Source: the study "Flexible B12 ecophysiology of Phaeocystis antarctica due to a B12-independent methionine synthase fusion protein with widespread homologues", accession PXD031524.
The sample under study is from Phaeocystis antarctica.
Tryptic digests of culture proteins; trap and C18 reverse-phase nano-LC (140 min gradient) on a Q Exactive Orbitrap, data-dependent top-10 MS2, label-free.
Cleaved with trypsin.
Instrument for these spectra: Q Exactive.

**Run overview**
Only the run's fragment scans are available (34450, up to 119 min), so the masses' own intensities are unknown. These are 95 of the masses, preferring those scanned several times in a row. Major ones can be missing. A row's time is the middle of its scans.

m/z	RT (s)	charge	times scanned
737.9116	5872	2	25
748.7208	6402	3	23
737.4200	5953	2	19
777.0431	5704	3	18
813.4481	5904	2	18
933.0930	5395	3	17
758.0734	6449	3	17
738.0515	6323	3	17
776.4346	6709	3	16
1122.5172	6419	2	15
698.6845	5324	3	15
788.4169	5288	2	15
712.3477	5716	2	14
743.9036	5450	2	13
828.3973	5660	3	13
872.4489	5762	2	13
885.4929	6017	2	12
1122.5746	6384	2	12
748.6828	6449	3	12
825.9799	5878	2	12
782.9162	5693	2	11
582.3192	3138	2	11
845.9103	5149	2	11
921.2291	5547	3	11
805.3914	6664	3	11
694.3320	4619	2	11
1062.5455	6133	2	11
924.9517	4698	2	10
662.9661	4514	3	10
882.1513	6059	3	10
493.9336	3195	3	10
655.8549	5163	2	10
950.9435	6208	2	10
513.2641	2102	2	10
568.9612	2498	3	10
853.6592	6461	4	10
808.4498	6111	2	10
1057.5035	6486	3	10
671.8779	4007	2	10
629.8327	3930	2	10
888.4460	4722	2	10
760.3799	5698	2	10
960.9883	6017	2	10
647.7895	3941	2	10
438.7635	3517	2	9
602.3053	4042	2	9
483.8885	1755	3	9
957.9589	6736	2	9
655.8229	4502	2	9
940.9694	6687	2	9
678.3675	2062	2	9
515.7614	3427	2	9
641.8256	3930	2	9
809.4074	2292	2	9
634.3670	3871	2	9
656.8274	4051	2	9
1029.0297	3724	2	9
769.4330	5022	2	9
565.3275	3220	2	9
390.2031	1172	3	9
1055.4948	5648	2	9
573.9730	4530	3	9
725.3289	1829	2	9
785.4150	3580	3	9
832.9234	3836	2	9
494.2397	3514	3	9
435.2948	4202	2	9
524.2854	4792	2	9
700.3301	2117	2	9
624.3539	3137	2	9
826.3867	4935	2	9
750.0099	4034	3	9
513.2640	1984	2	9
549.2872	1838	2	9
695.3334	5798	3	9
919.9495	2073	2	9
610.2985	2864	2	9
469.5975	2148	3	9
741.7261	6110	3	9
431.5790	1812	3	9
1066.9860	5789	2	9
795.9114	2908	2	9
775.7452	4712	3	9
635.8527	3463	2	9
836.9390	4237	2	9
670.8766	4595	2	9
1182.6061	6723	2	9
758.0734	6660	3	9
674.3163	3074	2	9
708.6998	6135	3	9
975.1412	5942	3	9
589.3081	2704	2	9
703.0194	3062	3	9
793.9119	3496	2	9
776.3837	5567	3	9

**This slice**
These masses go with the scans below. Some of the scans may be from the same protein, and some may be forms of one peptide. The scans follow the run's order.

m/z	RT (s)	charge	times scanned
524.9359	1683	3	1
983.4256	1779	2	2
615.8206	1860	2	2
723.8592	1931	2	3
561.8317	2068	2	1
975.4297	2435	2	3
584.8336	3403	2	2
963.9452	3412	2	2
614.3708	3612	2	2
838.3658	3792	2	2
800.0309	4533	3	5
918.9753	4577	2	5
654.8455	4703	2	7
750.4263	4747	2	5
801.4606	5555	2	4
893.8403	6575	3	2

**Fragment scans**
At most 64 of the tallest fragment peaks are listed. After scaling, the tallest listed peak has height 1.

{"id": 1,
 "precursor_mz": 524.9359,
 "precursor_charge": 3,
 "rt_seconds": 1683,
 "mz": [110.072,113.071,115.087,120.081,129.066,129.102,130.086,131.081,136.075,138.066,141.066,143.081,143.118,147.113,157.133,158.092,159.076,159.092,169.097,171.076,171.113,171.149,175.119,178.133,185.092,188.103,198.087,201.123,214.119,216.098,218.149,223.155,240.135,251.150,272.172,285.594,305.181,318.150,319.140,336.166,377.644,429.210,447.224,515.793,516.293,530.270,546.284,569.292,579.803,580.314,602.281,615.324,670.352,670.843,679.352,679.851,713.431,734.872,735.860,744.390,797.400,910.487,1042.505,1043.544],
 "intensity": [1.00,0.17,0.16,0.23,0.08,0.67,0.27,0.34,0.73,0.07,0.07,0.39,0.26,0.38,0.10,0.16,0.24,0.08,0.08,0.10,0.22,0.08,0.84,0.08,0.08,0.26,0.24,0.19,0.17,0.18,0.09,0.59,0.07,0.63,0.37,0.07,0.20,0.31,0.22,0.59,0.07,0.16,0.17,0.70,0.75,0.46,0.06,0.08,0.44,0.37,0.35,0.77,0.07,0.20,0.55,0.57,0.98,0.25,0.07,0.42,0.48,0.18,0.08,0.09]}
Leading candidate: NTQAVGMIRPGSGER [fairly high]
Source protein: 50S ribosomal protein L27, chloroplastic (PANT1444_LOCUS3705, A0A7S0E4F0)
Peaks accounted for: y1-NH3 at 158.092, y1 at 175.119, a2 at 188.103, b2-H2O at 198.087, b2 at 216.098, y10 2+ at 530.270, y11 2+ at 579.803, y6 at 602.281, y12 2+ at 615.324, y13-H2O 2+ at 670.352, y13-NH3 2+ at 670.843, y13 2+ at 679.352, y13 2+ isotope at 679.851, b8-H2O at 797.400, y10-NH3 at 1042.505

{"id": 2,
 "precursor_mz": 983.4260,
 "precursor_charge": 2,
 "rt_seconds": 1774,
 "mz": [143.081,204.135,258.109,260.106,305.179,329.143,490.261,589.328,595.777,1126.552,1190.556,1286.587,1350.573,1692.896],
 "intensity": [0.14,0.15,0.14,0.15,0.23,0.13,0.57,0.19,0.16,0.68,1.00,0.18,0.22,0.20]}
Leading candidate: AAVDAGMC[+57.0215]PNDM[+15.9949]QVGQTGK [fairly high]
Source protein: Electron transfer flavoprotein alpha/beta-subunit N-terminal domain-containing protein (PANT1444_LOCUS16932, A0A7S0F3M5)
Peaks accounted for: b2 at 143.081, y2 at 204.135, AGM internal at 260.106, y3 at 305.179, y5 at 490.261, y6 at 589.328, y11 2+ at 595.777, y11-CH4SO at 1126.552, y12 at 1350.573

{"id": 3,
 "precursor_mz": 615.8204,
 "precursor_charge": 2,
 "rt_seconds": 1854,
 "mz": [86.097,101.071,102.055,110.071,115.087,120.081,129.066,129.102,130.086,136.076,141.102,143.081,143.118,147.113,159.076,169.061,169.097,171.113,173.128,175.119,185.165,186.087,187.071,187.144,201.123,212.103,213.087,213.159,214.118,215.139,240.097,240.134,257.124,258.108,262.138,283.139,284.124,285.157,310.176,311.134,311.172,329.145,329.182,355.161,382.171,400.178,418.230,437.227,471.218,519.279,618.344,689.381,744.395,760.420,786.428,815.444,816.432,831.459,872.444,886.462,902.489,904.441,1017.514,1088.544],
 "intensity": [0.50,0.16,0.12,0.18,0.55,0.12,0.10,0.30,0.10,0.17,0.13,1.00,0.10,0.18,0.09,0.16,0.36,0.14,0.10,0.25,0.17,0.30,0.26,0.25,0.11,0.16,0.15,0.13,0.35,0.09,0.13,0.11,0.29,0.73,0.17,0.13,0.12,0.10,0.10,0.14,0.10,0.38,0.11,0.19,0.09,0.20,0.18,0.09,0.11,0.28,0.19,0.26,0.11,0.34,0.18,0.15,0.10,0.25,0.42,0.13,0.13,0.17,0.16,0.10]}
Leading candidate: AAADAAAAVTGVDK [high]
Source protein: Electron transfer flavoprotein alpha/beta-subunit N-terminal domain-containing protein (PANT1444_LOCUS16932, A0A7S0F3M5)
Peaks accounted for: a2 at 115.087, y1-H2O at 129.102, y1-NH3 at 130.086, b2 at 143.081, y1 at 147.113, b3 at 214.118, AAD internal at 258.108, y2 at 262.138, AAAA internal at 285.157, b4-H2O at 311.134, b4 at 329.145, AVTG internal at 329.182, b5-H2O at 382.171, b5 at 400.178, y4 at 418.230, b6 at 471.218, y5 at 519.279, y6 at 618.344, y7 at 689.381, y8 at 760.420, y9 at 831.459, y10 at 902.489, y11 at 1017.514, y12 at 1088.544

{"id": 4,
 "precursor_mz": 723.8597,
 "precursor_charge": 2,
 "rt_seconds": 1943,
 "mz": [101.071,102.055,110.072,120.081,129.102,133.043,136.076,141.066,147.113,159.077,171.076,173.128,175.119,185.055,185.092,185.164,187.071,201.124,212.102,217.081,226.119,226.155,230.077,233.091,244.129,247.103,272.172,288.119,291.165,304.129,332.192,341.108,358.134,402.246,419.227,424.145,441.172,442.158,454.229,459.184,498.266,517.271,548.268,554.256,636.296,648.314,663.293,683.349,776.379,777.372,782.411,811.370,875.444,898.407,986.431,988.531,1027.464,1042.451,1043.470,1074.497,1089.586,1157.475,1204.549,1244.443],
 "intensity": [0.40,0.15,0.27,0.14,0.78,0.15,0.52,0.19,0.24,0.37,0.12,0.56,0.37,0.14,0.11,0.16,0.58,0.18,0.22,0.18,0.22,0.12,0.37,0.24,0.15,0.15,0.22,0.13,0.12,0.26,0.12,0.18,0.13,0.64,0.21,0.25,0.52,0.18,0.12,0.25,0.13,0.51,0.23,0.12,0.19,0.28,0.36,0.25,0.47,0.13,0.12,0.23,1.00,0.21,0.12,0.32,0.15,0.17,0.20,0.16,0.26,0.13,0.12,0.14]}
Leading candidate: DNQTIVIDESNAK [high]
Source protein: C-CAP/cofactor C-like domain-containing protein (PANT1444_LOCUS18842, A0A7S0I044)
Peaks accounted for: Imm-Q at 101.071, Imm-E at 102.055, y1-H2O at 129.102, y1 at 147.113, y2-NH3 at 201.124, b2 at 230.077, y3 at 332.192, b3-NH3 at 341.108, b3 at 358.134, y4 at 419.227, b4-H2O at 441.172, b4-NH3 at 442.158, b4 at 459.184, y5 at 548.268, b5-H2O at 554.256, y6 at 663.293, y7 at 776.379, y8 at 875.444, y9 at 988.531, y10 at 1089.586

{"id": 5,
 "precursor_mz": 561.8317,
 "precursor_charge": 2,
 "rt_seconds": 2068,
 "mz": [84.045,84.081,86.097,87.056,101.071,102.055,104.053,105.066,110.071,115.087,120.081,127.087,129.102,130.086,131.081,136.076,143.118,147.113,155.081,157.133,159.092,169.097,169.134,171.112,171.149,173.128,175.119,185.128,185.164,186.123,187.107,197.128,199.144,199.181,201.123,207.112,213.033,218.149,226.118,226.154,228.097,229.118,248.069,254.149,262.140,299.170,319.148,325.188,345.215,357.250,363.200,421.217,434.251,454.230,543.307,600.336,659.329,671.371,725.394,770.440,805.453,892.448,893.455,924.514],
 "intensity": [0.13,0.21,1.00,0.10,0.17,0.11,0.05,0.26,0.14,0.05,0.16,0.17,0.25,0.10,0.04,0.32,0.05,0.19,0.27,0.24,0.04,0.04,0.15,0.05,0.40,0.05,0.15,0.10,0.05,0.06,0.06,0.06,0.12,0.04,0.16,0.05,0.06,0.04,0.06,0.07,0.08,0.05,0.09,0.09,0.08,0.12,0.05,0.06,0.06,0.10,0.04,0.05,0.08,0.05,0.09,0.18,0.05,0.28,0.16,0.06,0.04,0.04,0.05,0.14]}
Leading candidate: VVGPVAGPAIDK [high]
Source protein: H(+)-exporting diphosphatase (PANT1444_LOCUS512, A0A7S0H5I9)
Peaks accounted for: Imm-K-NH3 at 84.081, Imm-L/I at 86.097, y1-H2O at 129.102, y1-NH3 at 130.086, y1 at 147.113, a2 at 171.149, b2 at 199.144, AGP internal at 226.118, VGP internal at 254.149, y2 at 262.140, GPVA internal at 325.188, y9 2+ at 434.251, y6 at 600.336, y7 at 671.371, y8 at 770.440, y10 at 924.514

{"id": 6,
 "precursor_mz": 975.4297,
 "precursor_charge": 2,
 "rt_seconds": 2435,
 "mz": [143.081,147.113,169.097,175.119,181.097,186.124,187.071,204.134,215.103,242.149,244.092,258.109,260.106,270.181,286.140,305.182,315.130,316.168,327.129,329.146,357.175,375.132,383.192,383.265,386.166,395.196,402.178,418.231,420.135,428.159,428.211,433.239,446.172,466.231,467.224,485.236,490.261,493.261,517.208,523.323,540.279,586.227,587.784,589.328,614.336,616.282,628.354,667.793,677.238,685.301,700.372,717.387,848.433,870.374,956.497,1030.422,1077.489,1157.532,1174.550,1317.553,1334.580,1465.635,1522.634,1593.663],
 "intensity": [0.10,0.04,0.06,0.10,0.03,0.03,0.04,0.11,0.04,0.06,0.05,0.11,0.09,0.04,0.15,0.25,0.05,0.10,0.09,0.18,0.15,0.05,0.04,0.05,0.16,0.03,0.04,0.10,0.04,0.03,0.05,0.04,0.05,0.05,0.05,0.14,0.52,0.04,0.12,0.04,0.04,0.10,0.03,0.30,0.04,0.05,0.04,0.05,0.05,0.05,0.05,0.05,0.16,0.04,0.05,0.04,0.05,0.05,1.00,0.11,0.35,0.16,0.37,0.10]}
Against scan 2, this peptide measures about 15.99 Da lighter. Shared peaks include scan 2's b2, y2, y3, y5 and y6. Shifted by that mass, divided by the ion's charge: that scan's y11 2+ to 587.784, y12 to 1334.580.
Leading candidate: AAVDAGMC[+57.0215]PNDMQVGQTGK [high]
Source protein: Electron transfer flavoprotein alpha/beta-subunit N-terminal domain-containing protein (PANT1444_LOCUS16932, A0A7S0F3M5)
Peaks accounted for: b2 at 143.081, y1 at 147.113, y2-H2O at 186.124, DA internal at 187.071, y2 at 204.134, VD internal at 215.103, b3 at 242.149, DAG internal at 244.092, MQ internal at 260.106, AVD internal at 286.140, y3 at 305.182, PND internal at 327.129, b4 at 357.175, DMQ internal at 375.132, AGMC[+57.0215] internal at 420.135, b5 at 428.211, y4 at 433.239, b6-H2O at 467.224, b6 at 485.236, y5 at 490.261, PNDMQ internal at 586.227, y11 2+ at 587.784, y6 at 589.328, b7 at 616.282, y12 2+ at 667.793, y7-NH3 at 700.372, y7 at 717.387, y8 at 848.433, y10 at 1077.489, y11-NH3 at 1157.532, y11 at 1174.550, y12-NH3 at 1317.553, y12 at 1334.580, y13 at 1465.635, y14 at 1522.634, y15 at 1593.663

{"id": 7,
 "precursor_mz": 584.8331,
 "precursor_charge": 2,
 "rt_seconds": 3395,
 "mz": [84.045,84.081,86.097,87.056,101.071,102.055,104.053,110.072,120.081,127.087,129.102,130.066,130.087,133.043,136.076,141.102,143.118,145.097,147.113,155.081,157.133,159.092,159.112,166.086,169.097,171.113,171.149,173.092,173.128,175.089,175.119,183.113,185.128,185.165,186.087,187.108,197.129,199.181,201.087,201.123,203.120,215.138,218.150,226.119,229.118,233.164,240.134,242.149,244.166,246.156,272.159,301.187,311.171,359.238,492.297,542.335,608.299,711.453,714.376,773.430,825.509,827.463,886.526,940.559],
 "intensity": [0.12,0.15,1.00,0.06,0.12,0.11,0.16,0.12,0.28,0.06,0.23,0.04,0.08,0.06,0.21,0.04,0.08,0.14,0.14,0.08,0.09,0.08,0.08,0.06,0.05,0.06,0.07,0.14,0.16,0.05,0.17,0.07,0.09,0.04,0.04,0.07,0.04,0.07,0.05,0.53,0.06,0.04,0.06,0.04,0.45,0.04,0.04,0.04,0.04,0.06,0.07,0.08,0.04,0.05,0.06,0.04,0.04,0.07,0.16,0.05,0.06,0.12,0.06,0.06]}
Leading candidate: VEILGDIQGPK [high]
Source protein: Pyruvate kinase (PANT1444_LOCUS11186, A0A7S0ENP3)
Peaks accounted for: Imm-E-H2O at 84.045, Imm-K-NH3 at 84.081, Imm-L/I at 86.097, Imm-Q at 101.071, Imm-E at 102.055, y1-H2O at 129.102, y1-NH3 at 130.087, y1 at 147.113, a2 at 201.123, b2 at 229.118, y2 at 244.166, y3 at 301.187, y5 at 542.335, y7 at 714.376, y8 at 827.463

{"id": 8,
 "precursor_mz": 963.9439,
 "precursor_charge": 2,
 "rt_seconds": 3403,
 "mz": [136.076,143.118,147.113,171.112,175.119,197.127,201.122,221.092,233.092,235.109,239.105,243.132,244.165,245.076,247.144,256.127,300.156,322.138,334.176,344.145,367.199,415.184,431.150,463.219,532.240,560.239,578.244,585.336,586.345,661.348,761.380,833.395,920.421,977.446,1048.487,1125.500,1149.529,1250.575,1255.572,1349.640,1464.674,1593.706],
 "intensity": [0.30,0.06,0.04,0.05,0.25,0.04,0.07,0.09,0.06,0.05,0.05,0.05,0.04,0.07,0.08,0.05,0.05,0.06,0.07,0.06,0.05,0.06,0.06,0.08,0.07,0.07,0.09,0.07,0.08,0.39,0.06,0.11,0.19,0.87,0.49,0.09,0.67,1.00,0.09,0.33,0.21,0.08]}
Leading candidate: YGIEDVTTAGSGDMQQVR [high]
Source protein: AAA+ ATPase domain-containing protein (PANT1444_LOCUS8051, A0A7S0HLB4)
Peaks accounted for: Imm-Y at 136.076, GI-CO internal at 143.118, GI internal at 171.112, y1 at 175.119, VT internal at 201.122, b2 at 221.092, IE internal at 243.132, ED internal at 245.076, GIE internal at 300.156, b3 at 334.176, EDV internal at 344.145, GIED internal at 415.184, b4 at 463.219, b5-H2O at 560.239, b5 at 578.244, y5 at 661.348, y7 at 833.395, y8 at 920.421, y9 at 977.446, y10 at 1048.487, y11 at 1149.529, y12 at 1250.575, y13 at 1349.640, y14 at 1464.674, y15 at 1593.706

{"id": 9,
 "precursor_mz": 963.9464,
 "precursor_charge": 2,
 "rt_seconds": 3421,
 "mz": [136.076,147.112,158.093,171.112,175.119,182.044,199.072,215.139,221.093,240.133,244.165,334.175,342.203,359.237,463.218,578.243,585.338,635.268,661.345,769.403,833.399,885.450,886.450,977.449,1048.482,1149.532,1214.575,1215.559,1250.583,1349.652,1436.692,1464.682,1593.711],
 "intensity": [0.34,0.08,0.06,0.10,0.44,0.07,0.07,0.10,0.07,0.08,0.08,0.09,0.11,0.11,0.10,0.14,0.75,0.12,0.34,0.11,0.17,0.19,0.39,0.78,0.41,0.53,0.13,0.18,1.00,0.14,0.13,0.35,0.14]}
The same precursor as scan 8 and at about the same time. Recurring here: that scan's y7, y9, y10, y11, y12, y13, y14 and y15.
Leading candidate: YGIEDVTTAGSGDMQQVR [high]
Source protein: AAA+ ATPase domain-containing protein (PANT1444_LOCUS8051, A0A7S0HLB4)
Peaks accounted for: Imm-Y at 136.076, y1-NH3 at 158.093, GI internal at 171.112, y1 at 175.119, b2 at 221.093, b3 at 334.175, b4 at 463.218, b5 at 578.243, y5 at 661.345, y7 at 833.399, y9 at 977.449, y10 at 1048.482, y11 at 1149.532, y12 at 1250.583, y13 at 1349.652, y14 at 1464.682, y15 at 1593.711

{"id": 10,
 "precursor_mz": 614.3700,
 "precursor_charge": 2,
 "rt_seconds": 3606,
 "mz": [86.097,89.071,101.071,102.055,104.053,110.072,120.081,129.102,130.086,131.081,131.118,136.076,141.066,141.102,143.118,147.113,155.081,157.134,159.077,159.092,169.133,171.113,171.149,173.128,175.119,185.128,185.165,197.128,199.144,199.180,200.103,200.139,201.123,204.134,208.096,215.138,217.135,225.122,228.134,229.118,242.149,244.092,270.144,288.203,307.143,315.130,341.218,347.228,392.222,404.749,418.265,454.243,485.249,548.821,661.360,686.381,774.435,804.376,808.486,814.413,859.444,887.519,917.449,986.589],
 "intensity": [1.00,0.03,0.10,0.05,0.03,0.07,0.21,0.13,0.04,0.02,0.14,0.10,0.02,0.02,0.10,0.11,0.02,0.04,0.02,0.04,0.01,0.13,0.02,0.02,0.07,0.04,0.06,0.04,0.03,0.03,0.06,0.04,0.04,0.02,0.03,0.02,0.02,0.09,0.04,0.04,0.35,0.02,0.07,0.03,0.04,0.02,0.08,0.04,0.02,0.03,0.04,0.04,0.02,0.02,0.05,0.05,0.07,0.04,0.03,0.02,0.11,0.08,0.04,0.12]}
Leading candidate: IQVILNEASLK [high]
Source protein: C-CAP/cofactor C-like domain-containing protein (PANT1444_LOCUS18842, A0A7S0I044)
Peaks accounted for: Imm-L/I at 86.097, Imm-Q at 101.071, Imm-E at 102.055, y1-H2O at 129.102, y1-NH3 at 130.086, AS-CO internal at 131.081, AS-H2O internal at 141.066, y1 at 147.113, AS internal at 159.077, SL-CO internal at 173.128, QV-CO internal at 200.139, SL internal at 201.123, b2-NH3 at 225.122, QV internal at 228.134, b2 at 242.149, NE internal at 244.092, NEA internal at 315.130, b3 at 341.218, y3 at 347.228, y4 at 418.265, y10-H2O 2+ at 548.821, y7 at 774.435, y8 at 887.519, y9 at 986.589

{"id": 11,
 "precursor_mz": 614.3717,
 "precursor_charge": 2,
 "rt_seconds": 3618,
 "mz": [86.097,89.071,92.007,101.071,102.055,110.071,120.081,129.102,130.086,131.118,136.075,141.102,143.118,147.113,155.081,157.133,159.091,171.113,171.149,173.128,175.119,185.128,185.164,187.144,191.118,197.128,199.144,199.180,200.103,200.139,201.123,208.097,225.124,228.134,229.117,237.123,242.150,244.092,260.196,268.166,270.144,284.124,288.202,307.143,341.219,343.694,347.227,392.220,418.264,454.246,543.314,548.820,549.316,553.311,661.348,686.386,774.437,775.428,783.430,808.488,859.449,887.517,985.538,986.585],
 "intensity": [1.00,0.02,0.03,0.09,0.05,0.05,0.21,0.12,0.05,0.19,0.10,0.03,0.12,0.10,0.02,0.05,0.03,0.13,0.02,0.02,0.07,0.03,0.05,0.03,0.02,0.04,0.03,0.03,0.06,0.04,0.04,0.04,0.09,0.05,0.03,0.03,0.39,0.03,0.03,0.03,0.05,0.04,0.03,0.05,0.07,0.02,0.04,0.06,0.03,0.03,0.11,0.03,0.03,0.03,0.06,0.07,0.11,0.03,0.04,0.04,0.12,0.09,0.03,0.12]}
The same precursor as scan 10 and at about the same time. The peaks in common include that scan's b2, b3, y1, y3, y4, y7, y8 and y9.
Leading candidate: IQVILNEASLK [high]
Source protein: C-CAP/cofactor C-like domain-containing protein (PANT1444_LOCUS18842, A0A7S0I044)
Peaks accounted for: Imm-L/I at 86.097, Imm-Q at 101.071, Imm-E at 102.055, y1-H2O at 129.102, y1-NH3 at 130.086, y1 at 147.113, SL-CO internal at 173.128, QV-CO internal at 200.139, SL internal at 201.123, b2-NH3 at 225.124, QV internal at 228.134, b2 at 242.150, NE internal at 244.092, y2 at 260.196, b3 at 341.219, y3 at 347.227, y4 at 418.264, y10-H2O 2+ at 548.820, y10-NH3 2+ at 549.316, y6 at 661.348, y7 at 774.437, y8 at 887.517, y9 at 986.585

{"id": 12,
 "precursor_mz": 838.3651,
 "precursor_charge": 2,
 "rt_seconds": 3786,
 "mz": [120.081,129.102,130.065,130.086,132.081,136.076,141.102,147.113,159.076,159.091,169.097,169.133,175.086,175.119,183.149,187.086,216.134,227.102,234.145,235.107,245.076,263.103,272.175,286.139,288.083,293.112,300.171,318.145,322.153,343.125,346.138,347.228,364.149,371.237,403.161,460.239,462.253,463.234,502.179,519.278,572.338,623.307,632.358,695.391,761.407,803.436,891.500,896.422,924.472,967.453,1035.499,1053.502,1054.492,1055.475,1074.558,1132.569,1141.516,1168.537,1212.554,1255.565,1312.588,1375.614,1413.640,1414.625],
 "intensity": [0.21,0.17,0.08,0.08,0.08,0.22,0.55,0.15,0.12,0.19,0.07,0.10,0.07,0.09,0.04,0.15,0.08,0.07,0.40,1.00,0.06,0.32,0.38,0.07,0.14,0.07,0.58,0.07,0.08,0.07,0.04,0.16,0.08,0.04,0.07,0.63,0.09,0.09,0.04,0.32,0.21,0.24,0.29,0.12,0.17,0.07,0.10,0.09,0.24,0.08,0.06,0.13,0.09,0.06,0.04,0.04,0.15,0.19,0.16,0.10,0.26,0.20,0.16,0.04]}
Leading candidate: DFTGSDEYELGDLSK [fairly high]
Source protein: Uncharacterized protein (PANT1444_LOCUS10018, A0A7S0EKL7)
Peaks accounted for: Imm-F at 120.081, y1-H2O at 129.102, y1-NH3 at 130.086, Imm-Y at 136.076, y1 at 147.113, TG internal at 159.076, y2-H2O at 216.134, y2 at 234.145, a2 at 235.107, DE internal at 245.076, b2 at 263.103, LGD internal at 286.139, EY internal at 293.112, b3-H2O at 346.138, y3 at 347.228, b3 at 364.149, b4-H2O at 403.161, y4 at 462.253, y5 at 519.278, y6 at 632.358, y7 at 761.407, y8 at 924.472, y9-H2O at 1035.499, y9 at 1053.502, y10 at 1168.537, y11 at 1255.565, y12 at 1312.588, y13 at 1413.640
Probable co-eluting peptide: DGDVDVTSWQPGSLAK/2 at m/z 837.90, with b3 at 288.083, b5 at 502.179, y6 at 572.338, y10 at 1074.558

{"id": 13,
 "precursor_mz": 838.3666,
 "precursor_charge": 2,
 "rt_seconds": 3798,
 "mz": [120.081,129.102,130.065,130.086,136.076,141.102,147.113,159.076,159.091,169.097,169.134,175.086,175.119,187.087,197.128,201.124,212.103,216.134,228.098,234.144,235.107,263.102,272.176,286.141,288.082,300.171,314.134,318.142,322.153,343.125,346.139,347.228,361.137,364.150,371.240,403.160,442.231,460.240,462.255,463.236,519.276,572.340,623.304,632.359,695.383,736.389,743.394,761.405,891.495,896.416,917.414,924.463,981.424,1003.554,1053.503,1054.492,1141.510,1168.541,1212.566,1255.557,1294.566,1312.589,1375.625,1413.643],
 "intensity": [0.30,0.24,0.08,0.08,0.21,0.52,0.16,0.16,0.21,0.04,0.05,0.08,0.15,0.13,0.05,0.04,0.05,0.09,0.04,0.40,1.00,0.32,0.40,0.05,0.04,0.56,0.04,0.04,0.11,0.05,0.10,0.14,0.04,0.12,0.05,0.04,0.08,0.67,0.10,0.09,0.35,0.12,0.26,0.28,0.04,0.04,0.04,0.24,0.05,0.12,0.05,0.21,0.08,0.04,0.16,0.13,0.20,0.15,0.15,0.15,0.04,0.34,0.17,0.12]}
Same precursor as scan 12 and at about the same time. The peaks in common include scan 12's y6, y7, y8, y9, y10, y11, y12 and y13.
Leading candidate: DFTGSDEYELGDLSK [fairly high]
Source protein: Uncharacterized protein (PANT1444_LOCUS10018, A0A7S0EKL7)
Peaks accounted for: Imm-F at 120.081, y1-H2O at 129.102, y1-NH3 at 130.086, Imm-Y at 136.076, y1 at 147.113, TG internal at 159.076, LS internal at 201.124, y2-H2O at 216.134, y2 at 234.144, a2 at 235.107, b2 at 263.102, LGD internal at 286.141, b3-H2O at 346.139, y3 at 347.228, TGSD internal at 361.137, b3 at 364.150, b4-H2O at 403.160, y4 at 462.255, y5 at 519.276, y6 at 632.359, y7-H2O at 743.394, y7 at 761.405, y8 at 924.463, y9 at 1053.503, y10 at 1168.541, y11 at 1255.557, y12-H2O at 1294.566, y12 at 1312.589, y13 at 1413.643

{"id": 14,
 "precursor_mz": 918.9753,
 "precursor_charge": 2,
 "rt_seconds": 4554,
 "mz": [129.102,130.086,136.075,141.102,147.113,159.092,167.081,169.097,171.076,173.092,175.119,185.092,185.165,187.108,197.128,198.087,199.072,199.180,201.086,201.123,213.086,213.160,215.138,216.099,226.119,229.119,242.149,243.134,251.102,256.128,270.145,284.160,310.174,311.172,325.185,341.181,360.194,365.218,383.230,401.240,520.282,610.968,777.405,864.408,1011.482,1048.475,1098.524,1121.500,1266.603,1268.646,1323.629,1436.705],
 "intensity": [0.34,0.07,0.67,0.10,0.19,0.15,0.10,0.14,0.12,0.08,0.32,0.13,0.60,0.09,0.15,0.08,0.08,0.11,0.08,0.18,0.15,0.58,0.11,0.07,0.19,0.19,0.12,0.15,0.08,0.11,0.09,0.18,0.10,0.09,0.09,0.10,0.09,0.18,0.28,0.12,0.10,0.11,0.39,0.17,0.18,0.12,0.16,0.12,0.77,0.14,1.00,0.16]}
Leading candidate: IVSTLGPASFSQEMIEK [high]
Source protein: Pyruvate kinase (PANT1444_LOCUS11186, A0A7S0ENP3)
Peaks accounted for: y1-H2O at 129.102, y1-NH3 at 130.086, PA-CO internal at 141.102, y1 at 147.113, PA internal at 169.097, a2 at 185.165, VS internal at 187.108, TL-H2O internal at 197.128, SQ-H2O internal at 198.087, b2 at 213.160, TL internal at 215.138, SQ internal at 216.099, GPA internal at 226.119, IE internal at 243.134, PAS internal at 256.128, b4-H2O at 383.230, b4 at 401.240, y4 at 520.282, y7 at 864.408, y8 at 1011.482, y9 at 1098.524, y11 at 1266.603, y12 at 1323.629, y13 at 1436.705

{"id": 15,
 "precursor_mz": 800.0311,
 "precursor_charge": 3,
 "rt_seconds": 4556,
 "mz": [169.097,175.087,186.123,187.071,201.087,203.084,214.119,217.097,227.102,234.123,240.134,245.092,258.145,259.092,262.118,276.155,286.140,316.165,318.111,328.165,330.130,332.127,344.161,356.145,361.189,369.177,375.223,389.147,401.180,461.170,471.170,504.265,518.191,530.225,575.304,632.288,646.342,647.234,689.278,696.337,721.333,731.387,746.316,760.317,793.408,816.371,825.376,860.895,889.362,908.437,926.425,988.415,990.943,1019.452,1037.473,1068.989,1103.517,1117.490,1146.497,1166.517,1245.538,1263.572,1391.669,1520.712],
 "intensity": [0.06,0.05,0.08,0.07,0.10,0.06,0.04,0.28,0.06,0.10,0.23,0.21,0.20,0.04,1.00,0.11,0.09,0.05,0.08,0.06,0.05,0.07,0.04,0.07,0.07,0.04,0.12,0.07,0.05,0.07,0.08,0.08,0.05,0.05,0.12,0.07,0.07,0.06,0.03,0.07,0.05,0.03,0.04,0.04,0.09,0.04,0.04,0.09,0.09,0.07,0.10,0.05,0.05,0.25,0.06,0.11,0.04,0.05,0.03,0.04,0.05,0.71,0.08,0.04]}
Leading candidate: FNVGEMAEEKPEEDFAAEVEK [high]
Source protein: Elongation factor Ts (PANT1444_LOCUS9675, A0A7S0EL87)
Peaks accounted for: NV-CO internal at 186.123, GE internal at 187.071, AE internal at 201.087, MA internal at 203.084, NV internal at 214.119, PE internal at 227.102, a2 at 234.123, b2-NH3 at 245.092, y2-H2O at 258.145, EE internal at 259.092, b2 at 262.118, y2 at 276.155, VGE internal at 286.140, GEM internal at 318.111, AEE internal at 330.130, EMA internal at 332.127, b3-NH3 at 344.161, PEE internal at 356.145, b3 at 361.189, y3 at 375.223, GEMA internal at 389.147, b4-NH3 at 401.180, EMAE internal at 461.170, PEED internal at 471.170, y4 at 504.265, b5-NH3 at 530.225, y5 at 575.304, y11 2+ at 632.288, y6 at 646.342, PEEDFA internal at 689.278, y12 2+ at 696.337, y7 at 793.408, y14-H2O 2+ at 816.371, y14 2+ at 825.376, y15 2+ at 860.895, y8 at 908.437, y16 2+ at 926.425, y17 2+ at 990.943, y18 2+ at 1019.452, y9 at 1037.473, y19 2+ at 1068.989, b10-H2O at 1117.490, y10 at 1166.517, y11 at 1263.572, y12 at 1391.669, y13 at 1520.712

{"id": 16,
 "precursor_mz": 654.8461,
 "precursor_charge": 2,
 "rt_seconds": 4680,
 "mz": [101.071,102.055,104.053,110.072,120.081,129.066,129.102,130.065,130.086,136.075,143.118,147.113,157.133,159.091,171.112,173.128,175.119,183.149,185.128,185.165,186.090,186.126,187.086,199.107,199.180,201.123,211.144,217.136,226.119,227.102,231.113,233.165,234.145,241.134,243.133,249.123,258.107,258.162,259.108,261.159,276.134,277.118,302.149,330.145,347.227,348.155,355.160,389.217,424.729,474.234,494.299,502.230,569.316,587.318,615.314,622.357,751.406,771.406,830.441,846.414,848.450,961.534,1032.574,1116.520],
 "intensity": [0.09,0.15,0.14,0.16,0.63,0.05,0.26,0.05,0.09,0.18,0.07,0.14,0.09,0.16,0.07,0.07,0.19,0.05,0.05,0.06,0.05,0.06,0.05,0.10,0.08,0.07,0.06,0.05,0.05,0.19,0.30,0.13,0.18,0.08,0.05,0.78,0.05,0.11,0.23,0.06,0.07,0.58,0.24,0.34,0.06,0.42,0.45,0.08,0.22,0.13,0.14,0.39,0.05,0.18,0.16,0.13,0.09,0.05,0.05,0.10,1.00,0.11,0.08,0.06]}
Leading candidate: EFALPEQFISK [high]
Source protein: C-CAP/cofactor C-like domain-containing protein (PANT1444_LOCUS18842, A0A7S0I044)
Peaks accounted for: Imm-Q at 101.071, a1 at 102.055, Imm-F at 120.081, y1-H2O at 129.102, y1-NH3 at 130.086, y1 at 147.113, AL-CO internal at 157.133, IS-CO internal at 173.128, LP-CO internal at 183.149, AL internal at 185.128, PE-CO internal at 199.107, IS internal at 201.123, LP internal at 211.144, PE internal at 227.102, FI-CO internal at 233.165, y2 at 234.145, a2 at 249.123, EQ internal at 258.107, b2-H2O at 259.108, FI internal at 261.159, QF internal at 276.134, b2 at 277.118, b3-H2O at 330.145, y3 at 347.227, b3 at 348.155, PEQ internal at 355.160, QFI internal at 389.217, y7 2+ at 424.729, y4 at 494.299, PEQF internal at 502.230, PEQFI internal at 615.314, y5 at 622.357, y7-H2O at 830.441, y7 at 848.450, y8 at 961.534, y9 at 1032.574

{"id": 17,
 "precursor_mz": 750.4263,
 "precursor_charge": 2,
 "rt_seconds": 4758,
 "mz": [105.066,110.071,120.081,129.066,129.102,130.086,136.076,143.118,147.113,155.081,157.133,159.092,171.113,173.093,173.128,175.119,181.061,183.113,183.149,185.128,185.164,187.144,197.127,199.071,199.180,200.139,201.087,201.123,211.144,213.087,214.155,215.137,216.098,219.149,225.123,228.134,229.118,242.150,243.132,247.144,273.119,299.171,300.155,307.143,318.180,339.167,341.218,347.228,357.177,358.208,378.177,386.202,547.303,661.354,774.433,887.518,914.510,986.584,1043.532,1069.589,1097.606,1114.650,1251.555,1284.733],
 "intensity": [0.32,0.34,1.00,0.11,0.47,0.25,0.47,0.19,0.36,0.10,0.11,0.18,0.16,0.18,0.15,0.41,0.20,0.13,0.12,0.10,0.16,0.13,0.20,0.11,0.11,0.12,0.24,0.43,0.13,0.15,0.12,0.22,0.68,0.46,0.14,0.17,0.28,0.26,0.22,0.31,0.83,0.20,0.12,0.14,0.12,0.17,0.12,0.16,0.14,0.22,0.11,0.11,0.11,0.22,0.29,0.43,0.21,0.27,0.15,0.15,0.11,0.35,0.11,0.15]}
Against scan 11, this peptide measures about 272.11 Da heavier. Shared peaks include scan 11's y1, y3, y6, y7, y8 and y9.
Leading candidate: SQGIQVILNEASLK [high]
Source protein: C-CAP/cofactor C-like domain-containing protein (PANT1444_LOCUS18842, A0A7S0I044)
Peaks accounted for: y1-H2O at 129.102, y1-NH3 at 130.086, y1 at 147.113, b2-NH3 at 199.071, b2 at 216.098, b3 at 273.119, QGI internal at 299.171, LNE-H2O internal at 339.167, IQV internal at 341.218, y3 at 347.228, LNE internal at 357.177, a4 at 358.208, b4 at 386.202, y5 at 547.303, y6 at 661.354, y7 at 774.433, y8 at 887.518, y9 at 986.584, y10-NH3 at 1097.606, y10 at 1114.650

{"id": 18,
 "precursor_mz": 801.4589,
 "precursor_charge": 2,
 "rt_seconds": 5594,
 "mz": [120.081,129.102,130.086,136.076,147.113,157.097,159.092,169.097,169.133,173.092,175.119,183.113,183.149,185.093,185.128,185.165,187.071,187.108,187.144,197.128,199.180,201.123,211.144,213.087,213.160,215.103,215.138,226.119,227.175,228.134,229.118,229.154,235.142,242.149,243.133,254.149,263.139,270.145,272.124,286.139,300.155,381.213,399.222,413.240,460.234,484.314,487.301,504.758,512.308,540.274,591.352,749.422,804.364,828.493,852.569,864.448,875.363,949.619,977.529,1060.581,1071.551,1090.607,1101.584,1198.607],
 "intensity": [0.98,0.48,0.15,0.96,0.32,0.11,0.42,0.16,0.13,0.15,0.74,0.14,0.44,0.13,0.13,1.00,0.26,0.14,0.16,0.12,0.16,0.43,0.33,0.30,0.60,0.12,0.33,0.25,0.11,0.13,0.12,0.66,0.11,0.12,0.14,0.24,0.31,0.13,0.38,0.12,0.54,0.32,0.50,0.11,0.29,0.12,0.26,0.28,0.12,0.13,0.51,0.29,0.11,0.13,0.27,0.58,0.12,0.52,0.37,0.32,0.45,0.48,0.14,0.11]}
Leading candidate: VIEGIIIDGTPIFSK [high]
Source protein: Cyclic nucleotide-binding domain-containing protein (PANT1444_LOCUS20188, A0A7S0I3S2)
Peaks accounted for: Imm-F at 120.081, y1-H2O at 129.102, y1-NH3 at 130.086, y1 at 147.113, a2 at 185.165, b2 at 213.160, IDG internal at 286.139, IEG internal at 300.155, y3 at 381.213, b4 at 399.222, IEGI internal at 413.240, a5 at 484.314, b5 at 512.308, y5 at 591.352, y7 at 749.422, y8 at 864.448, y9 at 977.529, y10 at 1090.607

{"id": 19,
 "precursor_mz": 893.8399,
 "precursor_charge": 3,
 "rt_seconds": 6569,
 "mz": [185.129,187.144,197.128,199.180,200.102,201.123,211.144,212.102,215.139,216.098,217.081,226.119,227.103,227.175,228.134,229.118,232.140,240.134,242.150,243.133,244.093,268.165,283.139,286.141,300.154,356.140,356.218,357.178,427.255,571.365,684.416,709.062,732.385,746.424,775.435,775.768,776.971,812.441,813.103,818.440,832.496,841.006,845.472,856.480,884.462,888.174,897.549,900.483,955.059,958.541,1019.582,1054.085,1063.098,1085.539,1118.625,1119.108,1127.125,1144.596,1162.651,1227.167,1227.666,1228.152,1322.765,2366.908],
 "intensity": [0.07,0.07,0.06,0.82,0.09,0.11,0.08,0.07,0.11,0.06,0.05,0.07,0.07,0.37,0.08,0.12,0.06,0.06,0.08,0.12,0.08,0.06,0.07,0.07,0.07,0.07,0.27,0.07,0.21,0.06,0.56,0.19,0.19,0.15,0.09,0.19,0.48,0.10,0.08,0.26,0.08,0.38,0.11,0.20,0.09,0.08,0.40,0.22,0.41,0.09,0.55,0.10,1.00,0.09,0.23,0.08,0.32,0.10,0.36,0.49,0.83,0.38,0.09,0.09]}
Leading candidate: IIEAQSEDLQGKPEAIIEK[+42.0470]IVTGR [medium]
Source protein: Elongation factor Ts (PANT1444_LOCUS9675, A0A7S0EL87), if the peptide is right
Peaks accounted for: AI internal at 185.129, a2 at 199.180, AQ internal at 200.102, VT internal at 201.123, IE-CO internal at 215.139, QS internal at 216.098, SE internal at 217.081, PE internal at 227.103, b2 at 227.175, DL internal at 229.118, y2 at 232.140, LQ internal at 242.150, IE internal at 243.133, b3 at 356.218, DLQ internal at 357.178, b4 at 427.255, y10 2+ at 571.365, y12 2+ at 684.416, y21 3+ at 775.435, y21 3+ isotope at 775.768, y14 2+ at 776.971, y22 3+ at 818.440, y15-NH3 2+ at 832.496, y15 2+ at 841.006, y16 2+ at 897.549, y17 2+ at 955.059, y18 2+ at 1019.582, y19-H2O 2+ at 1054.085, y19 2+ at 1063.098, y20 2+ at 1127.125, y21 2+ at 1162.651, y22 2+ at 1227.167, y22 2+ isotope at 1227.666

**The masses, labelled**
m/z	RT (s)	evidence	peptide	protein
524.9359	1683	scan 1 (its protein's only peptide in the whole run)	NTQAVGMIRPGSGER	50S ribosomal protein L27, chloroplastic (A0A7S0E4F0) (rests on one peptide)
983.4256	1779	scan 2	AAVDAGMC[+57.0215]PNDM[+15.9949]QVGQTGK	Electron transfer flavoprotein alpha/beta-subunit N-terminal domain-containing protein (A0A7S0F3M5)
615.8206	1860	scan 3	AAADAAAAVTGVDK	Electron transfer flavoprotein alpha/beta-subunit N-terminal domain-containing protein (A0A7S0F3M5)
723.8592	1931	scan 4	DNQTIVIDESNAK	C-CAP/cofactor C-like domain-containing protein (A0A7S0I044)
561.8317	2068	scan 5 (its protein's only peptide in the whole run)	VVGPVAGPAIDK	H(+)-exporting diphosphatase (A0A7S0H5I9) (rests on one peptide)
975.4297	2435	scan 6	AAVDAGMC[+57.0215]PNDMQVGQTGK	Electron transfer flavoprotein alpha/beta-subunit N-terminal domain-containing protein (A0A7S0F3M5)
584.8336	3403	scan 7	VEILGDIQGPK	Pyruvate kinase (A0A7S0ENP3)
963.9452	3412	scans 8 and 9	YGIEDVTTAGSGDMQQVR	AAA+ ATPase domain-containing protein (A0A7S0HLB4)
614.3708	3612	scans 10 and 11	IQVILNEASLK	C-CAP/cofactor C-like domain-containing protein (A0A7S0I044)
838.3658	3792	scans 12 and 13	DFTGSDEYELGDLSK	Uncharacterized protein (A0A7S0EKL7)
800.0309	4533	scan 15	FNVGEMAEEKPEEDFAAEVEK	Elongation factor Ts (A0A7S0EL87)
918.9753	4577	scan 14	IVSTLGPASFSQEMIEK	Pyruvate kinase (A0A7S0ENP3)
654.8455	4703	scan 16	EFALPEQFISK	C-CAP/cofactor C-like domain-containing protein (A0A7S0I044)
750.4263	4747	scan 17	SQGIQVILNEASLK	C-CAP/cofactor C-like domain-containing protein (A0A7S0I044)
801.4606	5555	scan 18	VIEGIIIDGTPIFSK	Cyclic nucleotide-binding domain-containing protein (A0A7S0I3S2)
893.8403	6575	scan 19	IIEAQSEDLQGKPEAIIEK[+42.0470]IVTGR (uncertain)	Elongation factor Ts (A0A7S0EL87), if the peptide is right

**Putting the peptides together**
- Scans 2, 3 and 6: 2 peptides of Electron transfer flavoprotein alpha/beta-subunit N-terminal domain-containing protein (PANT1444_LOCUS16932, A0A7S0F3M5). These scans cover residues 70-83 and 258-276 of its 339 residues.
- Scans 4, 10, 11, 16 and 17: 4 peptides of C-CAP/cofactor C-like domain-containing protein (PANT1444_LOCUS18842, A0A7S0I044). These scans cover residues 105-117, 182-195 and 222-232 of its 249 residues.
- Scans 7 and 14: 2 peptides of Pyruvate kinase (PANT1444_LOCUS11186, A0A7S0ENP3). These scans cover residues 89-105 and 144-154 of its 443 residues.